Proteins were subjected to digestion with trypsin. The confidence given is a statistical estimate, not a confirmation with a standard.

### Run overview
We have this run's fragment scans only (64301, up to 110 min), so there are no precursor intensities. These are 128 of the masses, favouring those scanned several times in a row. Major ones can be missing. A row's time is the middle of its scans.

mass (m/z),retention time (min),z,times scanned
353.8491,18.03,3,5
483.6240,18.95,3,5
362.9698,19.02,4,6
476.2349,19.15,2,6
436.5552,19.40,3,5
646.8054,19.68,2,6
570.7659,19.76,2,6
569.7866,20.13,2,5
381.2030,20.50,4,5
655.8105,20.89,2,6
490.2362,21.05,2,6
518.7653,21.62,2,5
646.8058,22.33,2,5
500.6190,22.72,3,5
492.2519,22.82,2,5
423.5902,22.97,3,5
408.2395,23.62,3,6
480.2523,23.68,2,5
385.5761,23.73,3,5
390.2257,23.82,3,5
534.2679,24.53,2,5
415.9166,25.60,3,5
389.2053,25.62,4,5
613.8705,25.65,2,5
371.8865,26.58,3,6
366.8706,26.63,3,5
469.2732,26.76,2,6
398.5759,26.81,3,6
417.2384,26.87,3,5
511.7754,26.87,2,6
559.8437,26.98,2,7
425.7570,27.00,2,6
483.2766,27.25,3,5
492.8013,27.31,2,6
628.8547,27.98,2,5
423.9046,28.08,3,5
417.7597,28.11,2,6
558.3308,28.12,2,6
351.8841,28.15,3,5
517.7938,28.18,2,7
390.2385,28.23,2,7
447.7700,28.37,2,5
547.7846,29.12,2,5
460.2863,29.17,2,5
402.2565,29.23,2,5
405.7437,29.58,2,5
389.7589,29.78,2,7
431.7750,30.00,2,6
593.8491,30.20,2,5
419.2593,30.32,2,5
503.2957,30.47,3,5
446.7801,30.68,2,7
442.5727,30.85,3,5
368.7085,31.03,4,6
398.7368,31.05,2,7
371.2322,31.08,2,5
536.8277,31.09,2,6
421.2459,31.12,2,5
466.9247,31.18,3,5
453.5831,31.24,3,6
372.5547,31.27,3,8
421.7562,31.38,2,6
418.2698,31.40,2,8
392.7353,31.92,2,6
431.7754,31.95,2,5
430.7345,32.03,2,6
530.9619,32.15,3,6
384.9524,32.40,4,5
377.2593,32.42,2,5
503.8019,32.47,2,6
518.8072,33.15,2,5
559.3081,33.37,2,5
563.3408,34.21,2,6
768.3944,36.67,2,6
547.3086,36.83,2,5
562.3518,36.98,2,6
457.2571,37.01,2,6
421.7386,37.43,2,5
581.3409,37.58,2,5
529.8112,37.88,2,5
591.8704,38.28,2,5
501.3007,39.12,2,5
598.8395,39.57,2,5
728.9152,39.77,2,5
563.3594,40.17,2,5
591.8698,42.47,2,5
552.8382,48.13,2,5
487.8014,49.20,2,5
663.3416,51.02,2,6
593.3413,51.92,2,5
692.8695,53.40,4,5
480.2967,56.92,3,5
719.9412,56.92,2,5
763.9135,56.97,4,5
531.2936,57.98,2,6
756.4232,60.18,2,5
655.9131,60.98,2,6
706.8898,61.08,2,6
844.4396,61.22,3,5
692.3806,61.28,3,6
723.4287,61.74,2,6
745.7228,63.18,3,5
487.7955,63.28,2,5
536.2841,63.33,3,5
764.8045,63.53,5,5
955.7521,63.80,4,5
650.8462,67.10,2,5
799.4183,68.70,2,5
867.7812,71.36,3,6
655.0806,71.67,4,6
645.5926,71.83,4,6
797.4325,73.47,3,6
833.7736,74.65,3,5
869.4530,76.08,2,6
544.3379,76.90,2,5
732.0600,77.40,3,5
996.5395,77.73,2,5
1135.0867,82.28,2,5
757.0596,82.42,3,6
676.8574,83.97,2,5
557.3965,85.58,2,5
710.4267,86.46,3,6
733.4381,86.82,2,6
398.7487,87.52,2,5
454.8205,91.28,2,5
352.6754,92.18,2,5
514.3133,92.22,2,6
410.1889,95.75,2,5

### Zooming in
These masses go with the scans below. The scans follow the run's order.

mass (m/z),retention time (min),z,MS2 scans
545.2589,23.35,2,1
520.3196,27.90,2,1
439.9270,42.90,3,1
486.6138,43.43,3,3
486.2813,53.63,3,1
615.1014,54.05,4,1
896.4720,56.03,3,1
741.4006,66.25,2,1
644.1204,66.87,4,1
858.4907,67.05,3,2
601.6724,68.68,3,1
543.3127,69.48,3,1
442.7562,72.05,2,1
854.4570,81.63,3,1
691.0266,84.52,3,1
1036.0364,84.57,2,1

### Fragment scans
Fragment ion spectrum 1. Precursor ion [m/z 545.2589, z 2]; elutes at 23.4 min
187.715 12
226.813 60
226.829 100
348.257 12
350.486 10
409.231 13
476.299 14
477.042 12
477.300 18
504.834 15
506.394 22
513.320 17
Peak assignments: nothing assigned
Shortlist: no peptide assigned

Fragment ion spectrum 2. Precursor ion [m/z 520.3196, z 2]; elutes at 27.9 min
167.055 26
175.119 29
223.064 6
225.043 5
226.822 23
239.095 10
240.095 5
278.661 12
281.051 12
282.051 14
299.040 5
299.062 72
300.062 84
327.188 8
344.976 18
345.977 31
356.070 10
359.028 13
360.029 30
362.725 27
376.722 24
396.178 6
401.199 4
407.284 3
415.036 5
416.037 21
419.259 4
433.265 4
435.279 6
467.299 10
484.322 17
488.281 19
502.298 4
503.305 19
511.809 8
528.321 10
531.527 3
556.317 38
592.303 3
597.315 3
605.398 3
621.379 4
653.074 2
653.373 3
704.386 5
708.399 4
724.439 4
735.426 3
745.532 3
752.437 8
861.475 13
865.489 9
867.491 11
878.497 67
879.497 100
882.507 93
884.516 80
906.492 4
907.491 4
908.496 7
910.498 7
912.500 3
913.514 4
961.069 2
Peak assignments: {"y1 +R": 175.119, "y4 +PVI": 484.322, "y5 +H": 621.379, "b2 +(tmtpro)-GG": 419.259, "b3 +H": 556.317, "b4 +P": 653.373, "b4^2+": 327.188, "b5 +V": 752.437, "b5^2+": 376.722, "b6^2+ +I": 433.265, "y4-NH3": 467.299, "a3": 528.321, "a5": 724.439, "precursor-NH3^2+": 511.809}
Shortlist:
1) (tmtpro)-GGHPVIR [probable]

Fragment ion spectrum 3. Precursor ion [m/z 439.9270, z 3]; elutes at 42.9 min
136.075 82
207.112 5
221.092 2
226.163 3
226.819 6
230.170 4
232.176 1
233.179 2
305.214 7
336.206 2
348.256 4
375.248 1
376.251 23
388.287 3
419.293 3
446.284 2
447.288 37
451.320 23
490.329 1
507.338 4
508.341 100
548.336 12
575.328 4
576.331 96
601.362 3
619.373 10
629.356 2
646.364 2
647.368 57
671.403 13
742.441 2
Peak assignments: {"y1 +K(tmtpro)": 451.320, "y1^2+": 226.163, "y2 +G": 508.341, "y3 +Y": 671.403, "y3^2+": 336.206, "y4 +A": 742.441, "b1 +(tmtpro)-A": 376.251, "b2 +A": 447.288, "b3 +E": 576.331, "b4 +A": 647.368, "y2-H2O": 490.329, "b4-H2O": 629.356, "a1": 348.256, "a2": 419.293, "a3": 548.336, "a4": 619.373, "int. YG": 221.092, "immonium Y": 136.075, "tag ion": 305.214}
Shortlist:
1) (tmtpro)-AAEAYGK(tmtpro) [confident]

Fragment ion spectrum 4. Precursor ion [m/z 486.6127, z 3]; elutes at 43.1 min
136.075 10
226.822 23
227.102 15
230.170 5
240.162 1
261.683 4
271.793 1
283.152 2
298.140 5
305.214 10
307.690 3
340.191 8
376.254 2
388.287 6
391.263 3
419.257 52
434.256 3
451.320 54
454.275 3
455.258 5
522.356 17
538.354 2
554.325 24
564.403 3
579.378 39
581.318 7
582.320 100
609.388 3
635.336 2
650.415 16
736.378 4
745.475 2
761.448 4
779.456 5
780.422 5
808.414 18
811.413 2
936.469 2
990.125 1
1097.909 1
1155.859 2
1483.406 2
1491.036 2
Peak assignments: {"y1 +K(tmtpro)": 451.320, "y2 +A": 522.356, "y2^2+": 261.683, "y3 +G": 579.378, "y4 +A": 650.415, "y5 +E": 779.456, "b1 +(tmtpro)-N": 419.257, "b2 +Y": 582.320, "b4 +PE": 808.414, "b6 +AG": 936.469, "y5-H2O": 761.448, "a1": 391.263, "a2": 554.325, "a4": 780.422, "int. PE": 227.102, "int. PEA": 298.140, "immonium Y": 136.075, "tag ion": 305.214}
Shortlist:
1) (tmtpro)-NYPEAGAK(tmtpro) [confident]

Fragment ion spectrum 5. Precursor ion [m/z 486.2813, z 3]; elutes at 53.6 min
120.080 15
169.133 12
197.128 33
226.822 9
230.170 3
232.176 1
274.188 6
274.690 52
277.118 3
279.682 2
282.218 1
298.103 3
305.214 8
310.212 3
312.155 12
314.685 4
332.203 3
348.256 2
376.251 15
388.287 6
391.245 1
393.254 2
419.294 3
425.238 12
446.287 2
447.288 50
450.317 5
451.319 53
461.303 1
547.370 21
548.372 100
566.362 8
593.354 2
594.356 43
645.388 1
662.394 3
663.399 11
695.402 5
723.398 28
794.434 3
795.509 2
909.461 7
Peak assignments: {"y1 +K(tmtpro)": 451.319, "y2 +P": 548.372, "y2^2+": 274.690, "y3 +D": 663.399, "y3^2+": 332.203, "b1 +(tmtpro)-A": 376.251, "b2 +A": 447.288, "b3 +F": 594.356, "b4 +E": 723.398, "b5 +A": 794.434, "b6 +D": 909.461, "y3-H2O": 645.388, "a1": 348.256, "a2": 419.294, "a3": 566.362, "a4": 695.402, "int. FE": 277.118, "immonium F": 120.080, "tag ion": 305.214}
Shortlist:
1) (tmtpro)-AAFEADPK(tmtpro) [confident]

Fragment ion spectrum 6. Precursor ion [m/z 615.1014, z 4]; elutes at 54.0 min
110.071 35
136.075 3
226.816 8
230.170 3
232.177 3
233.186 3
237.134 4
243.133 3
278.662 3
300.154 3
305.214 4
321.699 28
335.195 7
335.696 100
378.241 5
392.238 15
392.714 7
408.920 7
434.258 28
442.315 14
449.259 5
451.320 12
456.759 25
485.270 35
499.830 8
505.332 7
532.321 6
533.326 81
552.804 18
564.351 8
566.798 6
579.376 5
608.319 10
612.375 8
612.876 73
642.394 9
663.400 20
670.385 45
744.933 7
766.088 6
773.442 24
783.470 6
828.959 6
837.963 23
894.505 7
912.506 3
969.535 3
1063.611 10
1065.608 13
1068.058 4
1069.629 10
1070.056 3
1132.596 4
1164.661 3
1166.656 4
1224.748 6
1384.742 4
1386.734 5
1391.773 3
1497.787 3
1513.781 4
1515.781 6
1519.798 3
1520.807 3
Peak assignments: {"y1 +K(tmtpro)": 451.320, "y2^2+ +K(tmtpro)": 442.315, "y3^2+ +D": 499.830, "y4^2+ +E": 564.351, "y5 +P": 1224.748, "y5^2+": 612.876, "y5^3+": 408.920, "y6^2+ +T": 663.400, "y7^2+ +Y": 744.933, "y8^2+ +G": 773.442, "y9^2+ +E": 837.963, "y10^2+ +I": 894.505, "b1 +(tmtpro)-E": 434.258, "b2 +V": 533.326, "b3 +H": 670.385, "b3^2+": 335.696, "b4 +I": 783.470, "b4^2+": 392.238, "b5 +E": 912.506, "b5^2+": 456.759, "b6 +G": 969.535, "b6^2+": 485.270, "b7 +Y": 1132.596, "b7^2+": 566.798, "y9-H2O^2+": 828.959, "b8-H2O^2+": 608.319, "a2": 505.332, "a3": 642.394, "int. VH": 237.134, "int. IE": 243.133, "int. IEG": 300.154, "immonium H": 110.071, "immonium Y": 136.075, "tag ion": 305.214}
Shortlist:
1) (tmtpro)-EVHIEGYTPEDK(tmtpro)K(tmtpro) [confident]

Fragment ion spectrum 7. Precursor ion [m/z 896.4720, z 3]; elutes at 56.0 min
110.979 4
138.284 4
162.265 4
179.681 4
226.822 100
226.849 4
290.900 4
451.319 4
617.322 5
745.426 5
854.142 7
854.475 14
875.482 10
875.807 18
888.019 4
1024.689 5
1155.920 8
Peak assignments: nothing assigned
Shortlist: no peptide assigned

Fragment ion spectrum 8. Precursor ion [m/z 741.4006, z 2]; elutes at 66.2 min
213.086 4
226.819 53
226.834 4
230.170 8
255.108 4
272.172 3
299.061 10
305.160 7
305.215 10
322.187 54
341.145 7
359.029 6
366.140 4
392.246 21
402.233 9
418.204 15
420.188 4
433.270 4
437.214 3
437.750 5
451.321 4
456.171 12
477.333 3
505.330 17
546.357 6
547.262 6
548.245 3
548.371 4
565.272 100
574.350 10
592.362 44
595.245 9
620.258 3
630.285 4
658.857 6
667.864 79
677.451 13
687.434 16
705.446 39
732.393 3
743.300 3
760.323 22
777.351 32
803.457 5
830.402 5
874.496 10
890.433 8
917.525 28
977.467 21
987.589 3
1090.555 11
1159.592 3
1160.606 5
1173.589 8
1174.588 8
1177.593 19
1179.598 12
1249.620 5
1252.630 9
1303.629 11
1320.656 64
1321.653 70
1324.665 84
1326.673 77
Peak assignments: {"y2 +RF": 322.187, "y3 +D": 437.214, "y4 +Q": 565.272, "y6 +PD": 777.351, "y7 +I": 890.433, "y8 +S": 977.467, "y9 +I": 1090.555, "b1 +(tmtpro)-S": 392.246, "b2 +I": 505.330, "b3 +S": 592.362, "b4 +I": 705.446, "b6 +PD": 917.525, "b8 +QD": 1160.606, "b9^2+ +R": 658.857, "y2-NH3": 305.160, "y3-NH3": 420.188, "y4-H2O": 547.262, "y4-NH3": 548.245, "y6-NH3": 760.323, "b3-H2O": 574.350, "b4-H2O": 687.434, "a2": 477.333, "a4": 677.451, "precursor-H2O^2+": 732.393, "int. PD": 213.086, "int. PDQ": 341.145, "int. PDQD": 456.171, "tag ion": 305.215}
Shortlist:
1) (tmtpro)-SISIPDQDRF [confident]

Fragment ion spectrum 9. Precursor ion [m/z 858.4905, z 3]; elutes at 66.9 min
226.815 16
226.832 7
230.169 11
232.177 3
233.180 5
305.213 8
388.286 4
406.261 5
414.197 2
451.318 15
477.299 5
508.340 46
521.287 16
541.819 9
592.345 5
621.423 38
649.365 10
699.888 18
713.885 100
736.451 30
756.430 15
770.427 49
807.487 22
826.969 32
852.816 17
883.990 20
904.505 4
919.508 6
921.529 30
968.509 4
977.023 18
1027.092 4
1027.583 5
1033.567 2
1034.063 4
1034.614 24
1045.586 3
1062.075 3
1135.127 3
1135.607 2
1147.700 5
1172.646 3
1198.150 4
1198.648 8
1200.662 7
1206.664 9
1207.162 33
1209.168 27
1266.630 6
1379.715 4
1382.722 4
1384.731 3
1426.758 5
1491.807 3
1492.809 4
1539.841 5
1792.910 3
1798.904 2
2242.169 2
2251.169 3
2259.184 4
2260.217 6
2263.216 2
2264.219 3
Peak assignments: {"y1 +K(tmtpro)": 451.318, "y2 +G": 508.340, "y3 +L": 621.423, "y4 +D": 736.451, "y5 +A": 807.487, "y6 +N": 921.529, "y7 +L": 1034.614, "y8 +I": 1147.700, "y13^2+": 1027.092, "b1 +(tmtpro)-T": 406.261, "b2 +D": 521.287, "b3^2+ +K(tmtpro)": 477.299, "b4^2+ +E": 541.819, "b5^2+ +T": 592.345, "b6^2+ +N": 649.365, "b7 +E": 1426.758, "b7^2+": 713.885, "b8 +I": 1539.841, "b8^2+": 770.427, "b9^2+ +L": 826.969, "b10^2+ +N": 883.990, "b11^2+ +A": 919.508, "b12^2+ +D": 977.023, "b13^2+ +L": 1033.567, "b14^2+ +G": 1062.075, "y6-NH3": 904.505, "b12-NH3^2+": 968.509, "precursor-NH3^3+": 852.816, "int. LNAD": 414.197, "tag ion": 305.213, "b13^2+ M+1": 1034.063}
Shortlist:
1) (tmtpro)-TDK(tmtpro)ETNEILNADLGK(tmtpro) [confident]

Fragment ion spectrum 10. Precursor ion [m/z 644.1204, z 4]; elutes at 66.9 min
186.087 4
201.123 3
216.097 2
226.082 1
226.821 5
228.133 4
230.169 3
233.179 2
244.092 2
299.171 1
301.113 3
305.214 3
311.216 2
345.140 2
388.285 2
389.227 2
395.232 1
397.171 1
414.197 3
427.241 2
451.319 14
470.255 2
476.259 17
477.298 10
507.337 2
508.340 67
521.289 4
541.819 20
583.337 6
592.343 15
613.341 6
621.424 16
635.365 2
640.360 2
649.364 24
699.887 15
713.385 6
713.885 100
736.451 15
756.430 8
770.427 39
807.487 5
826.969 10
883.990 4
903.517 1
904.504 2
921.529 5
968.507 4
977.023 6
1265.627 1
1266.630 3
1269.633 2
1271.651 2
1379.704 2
Same neutral mass as scan 9, in a different charge state and at about the same time. The peaks in common include scan 9's b10^2+, b12^2+, y1, y2, y3, y4, y5 and y6.
Peak assignments: {"y1 +K(tmtpro)": 451.319, "y2 +G": 508.340, "y3 +L": 621.424, "y3^2+": 311.216, "y4 +D": 736.451, "y5 +A": 807.487, "y6 +N": 921.529, "b2 +(tmtpro)-TD": 521.289, "b3^2+ +K(tmtpro)": 477.298, "b4^2+ +E": 541.819, "b5^2+ +T": 592.343, "b6^2+ +N": 649.364, "b7^2+ +E": 713.885, "b8^2+ +I": 770.427, "b9^2+ +L": 826.969, "b10^2+ +N": 883.990, "b12^2+ +AD": 977.023, "y6-H2O": 903.517, "y6-NH3": 904.504, "b5-H2O^2+": 583.337, "b6-H2O^2+": 640.360, "b12-NH3^2+": 968.507, "int. NA": 186.087, "int. TN": 216.097, "int. NE-H2O": 226.082, "int. LN": 228.133, "int. NE": 244.092, "int. LNA": 299.171, "int. NAD": 301.113, "int. ETN": 345.140, "int. LNAD": 414.197, "tag ion": 305.214}
Shortlist:
1) (tmtpro)-TDK(tmtpro)ETNEILNADLGK(tmtpro) [confident]

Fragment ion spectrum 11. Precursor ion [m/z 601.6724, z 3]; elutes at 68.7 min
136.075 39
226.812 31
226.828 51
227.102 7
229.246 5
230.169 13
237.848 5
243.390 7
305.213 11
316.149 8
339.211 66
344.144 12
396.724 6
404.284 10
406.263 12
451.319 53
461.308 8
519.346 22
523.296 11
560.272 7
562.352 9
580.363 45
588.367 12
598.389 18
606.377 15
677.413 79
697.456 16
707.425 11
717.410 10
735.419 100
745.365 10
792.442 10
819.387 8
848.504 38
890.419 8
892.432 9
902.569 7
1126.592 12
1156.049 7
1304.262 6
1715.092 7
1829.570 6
Peak assignments: {"y1 +K(tmtpro)": 451.319, "y2 +E": 580.363, "y3 +P": 677.413, "y3^2+": 339.211, "y4 +D": 792.442, "y4^2+": 396.724, "b1 +(tmtpro)-T": 406.263, "b2 +I": 519.346, "b3 +S": 606.377, "b4 +Q(deam)": 735.419, "b5 +L": 848.504, "b7 +YD": 1126.592, "y2-H2O": 562.352, "b3-H2O": 588.367, "b4-H2O": 717.410, "a4": 707.425, "int. PE": 227.102, "immonium Y": 136.075, "tag ion": 305.213}
Shortlist:
1) (tmtpro)-TISQ(deam)LYDPEK(tmtpro) [confident]

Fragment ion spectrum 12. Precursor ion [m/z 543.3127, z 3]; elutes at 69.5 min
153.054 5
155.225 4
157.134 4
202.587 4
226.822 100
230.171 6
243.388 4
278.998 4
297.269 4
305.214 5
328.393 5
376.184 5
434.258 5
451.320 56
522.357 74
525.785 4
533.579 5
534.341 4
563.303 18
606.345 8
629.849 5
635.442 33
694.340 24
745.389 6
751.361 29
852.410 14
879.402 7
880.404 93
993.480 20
Peak assignments: {"y1 +K(tmtpro)": 451.320, "y2 +A": 522.357, "y3 +L": 635.442, "b1 +(tmtpro)-E": 434.258, "b2 +E": 563.303, "b3 +M": 694.340, "b4 +G": 751.361, "b5 +E": 880.404, "b6 +I": 993.480, "a5": 852.410, "tag ion": 305.214}
Shortlist:
1) (tmtpro)-EEMGEILAK(tmtpro) [confident]

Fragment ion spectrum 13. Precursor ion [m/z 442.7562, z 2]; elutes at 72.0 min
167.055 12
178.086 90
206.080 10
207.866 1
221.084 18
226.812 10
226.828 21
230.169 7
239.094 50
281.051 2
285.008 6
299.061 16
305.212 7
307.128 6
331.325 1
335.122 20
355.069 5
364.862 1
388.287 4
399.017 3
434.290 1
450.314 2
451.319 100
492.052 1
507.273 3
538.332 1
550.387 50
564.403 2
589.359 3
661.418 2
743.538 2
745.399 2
Peak assignments: nothing assigned
Shortlist: no peptide assigned

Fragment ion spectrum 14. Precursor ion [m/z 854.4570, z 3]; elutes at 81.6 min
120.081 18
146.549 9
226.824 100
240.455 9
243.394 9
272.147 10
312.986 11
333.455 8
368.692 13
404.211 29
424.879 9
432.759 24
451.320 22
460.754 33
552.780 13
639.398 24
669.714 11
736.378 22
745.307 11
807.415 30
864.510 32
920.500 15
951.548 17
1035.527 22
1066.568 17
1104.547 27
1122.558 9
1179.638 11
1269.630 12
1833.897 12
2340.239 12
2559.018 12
Peak assignments: {"y1 +K(tmtpro)": 451.320, "y3 +ST": 639.398, "y5 +PQ": 864.510, "y5^2+": 432.759, "y6 +S": 951.548, "y7 +D": 1066.568, "b4": 736.378, "b5 +A": 807.415, "b6 +L": 920.500, "b7 +D": 1035.527, "b8 +S": 1122.558, "b9 +F": 1269.630, "b8-H2O": 1104.547, "immonium F": 120.081}
Shortlist:
1) (tmtpro)-SSQEALDSFLLDSPQSTK(tmtpro) [confident]

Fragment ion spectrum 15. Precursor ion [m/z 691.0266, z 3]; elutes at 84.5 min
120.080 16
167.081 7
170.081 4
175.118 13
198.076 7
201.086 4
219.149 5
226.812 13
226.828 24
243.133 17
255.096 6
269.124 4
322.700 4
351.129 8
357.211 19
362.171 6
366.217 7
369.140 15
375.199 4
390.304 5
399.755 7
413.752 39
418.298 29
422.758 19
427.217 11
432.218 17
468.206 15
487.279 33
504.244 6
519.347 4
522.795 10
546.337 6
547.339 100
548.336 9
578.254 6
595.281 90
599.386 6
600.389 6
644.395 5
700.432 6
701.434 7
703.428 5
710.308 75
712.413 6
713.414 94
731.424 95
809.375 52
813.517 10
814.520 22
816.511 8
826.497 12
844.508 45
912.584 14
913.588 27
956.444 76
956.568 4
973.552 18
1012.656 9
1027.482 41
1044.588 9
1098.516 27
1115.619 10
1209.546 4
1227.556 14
Peak assignments: {"y1 +R": 175.118, "y3 +AE": 375.199, "y4 +G": 432.218, "y5 +Y": 595.281, "y6 +D": 710.308, "y7 +V": 809.375, "y8 +F": 956.444, "y9 +A": 1027.482, "y10 +A": 1098.516, "y11 +E": 1227.556, "b1 +(tmtpro)-I": 418.298, "b2 +E": 547.339, "b3 +P": 644.395, "b4 +S": 731.424, "b5 +L": 844.508, "b6 +E": 973.552, "b7 +A": 1044.588, "b8 +A": 1115.619, "y5-NH3": 578.254, "y11-H2O": 1209.546, "b4-H2O": 713.414, "b5-H2O": 826.497, "a1": 390.304, "a2": 519.347, "a4": 703.428, "a5": 816.511, "int. EA": 201.086, "int. LE": 243.133, "int. FVD": 362.171, "int. EPSL": 427.217, "immonium F": 120.080}
Shortlist:
1) (tmtpro)-IEPSLEAAFVDYGAER [confident]

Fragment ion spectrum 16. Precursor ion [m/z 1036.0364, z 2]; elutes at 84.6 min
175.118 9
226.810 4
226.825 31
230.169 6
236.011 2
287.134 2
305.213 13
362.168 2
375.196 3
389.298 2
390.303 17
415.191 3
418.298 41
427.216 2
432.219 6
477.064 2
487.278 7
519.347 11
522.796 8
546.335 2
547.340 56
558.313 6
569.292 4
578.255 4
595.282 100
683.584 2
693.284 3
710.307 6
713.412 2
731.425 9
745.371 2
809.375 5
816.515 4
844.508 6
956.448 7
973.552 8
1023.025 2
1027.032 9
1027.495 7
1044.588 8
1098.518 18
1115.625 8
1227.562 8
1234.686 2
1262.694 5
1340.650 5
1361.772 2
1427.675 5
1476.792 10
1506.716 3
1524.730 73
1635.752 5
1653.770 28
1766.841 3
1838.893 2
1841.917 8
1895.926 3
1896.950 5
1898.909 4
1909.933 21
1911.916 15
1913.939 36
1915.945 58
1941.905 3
The same neutral mass as scan 15, at another charge and at about the same time. Shared peaks include scan 15's y3, y4, y5, y6, y7, y8, y10 and y11.
Peak assignments: {"y1 +R": 175.118, "y3 +AE": 375.196, "y4 +G": 432.219, "y5 +Y": 595.282, "y6 +D": 710.307, "y7 +V": 809.375, "y8 +F": 956.448, "y10 +AA": 1098.518, "y11 +E": 1227.562, "y12 +L": 1340.650, "y13 +S": 1427.675, "y14 +P": 1524.730, "y15 +E": 1653.770, "b1 +(tmtpro)-I": 418.298, "b2 +E": 547.340, "b4 +PS": 731.425, "b5 +L": 844.508, "b6 +E": 973.552, "b7 +A": 1044.588, "b8 +A": 1115.625, "b9 +F": 1262.694, "b10 +V": 1361.772, "b11 +D": 1476.792, "b15": 1896.950, "y2-NH3": 287.134, "y4-NH3": 415.191, "y5-NH3": 578.255, "y6-NH3": 693.284, "y14-H2O": 1506.716, "y15-H2O": 1635.752, "b4-H2O": 713.412, "a1": 390.303, "a2": 519.347, "a5": 816.515, "precursor-H2O^2+": 1027.032, "int. FVD": 362.168, "int. EPSL": 427.216, "int. PSLEAA": 569.292, "tag ion": 305.213}
Shortlist:
1) (tmtpro)-IEPSLEAAFVDYGAER [confident]

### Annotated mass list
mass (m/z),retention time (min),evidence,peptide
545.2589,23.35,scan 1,unknown
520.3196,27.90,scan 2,(tmtpro)-GGHPVIR
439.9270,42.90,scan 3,(tmtpro)-AAEAYGK(tmtpro)
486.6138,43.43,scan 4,(tmtpro)-NYPEAGAK(tmtpro)
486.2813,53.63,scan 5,(tmtpro)-AAFEADPK(tmtpro)
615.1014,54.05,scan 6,(tmtpro)-EVHIEGYTPEDK(tmtpro)K(tmtpro)
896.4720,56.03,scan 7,unknown
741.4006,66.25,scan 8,(tmtpro)-SISIPDQDRF
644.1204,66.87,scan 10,(tmtpro)-TDK(tmtpro)ETNEILNADLGK(tmtpro)
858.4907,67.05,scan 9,(tmtpro)-TDK(tmtpro)ETNEILNADLGK(tmtpro)
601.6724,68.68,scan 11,(tmtpro)-TISQ(deam)LYDPEK(tmtpro)
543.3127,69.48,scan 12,(tmtpro)-EEMGEILAK(tmtpro)
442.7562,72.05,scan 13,unknown
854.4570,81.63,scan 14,(tmtpro)-SSQEALDSFLLDSPQSTK(tmtpro)
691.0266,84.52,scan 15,(tmtpro)-IEPSLEAAFVDYGAER
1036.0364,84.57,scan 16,(tmtpro)-IEPSLEAAFVDYGAER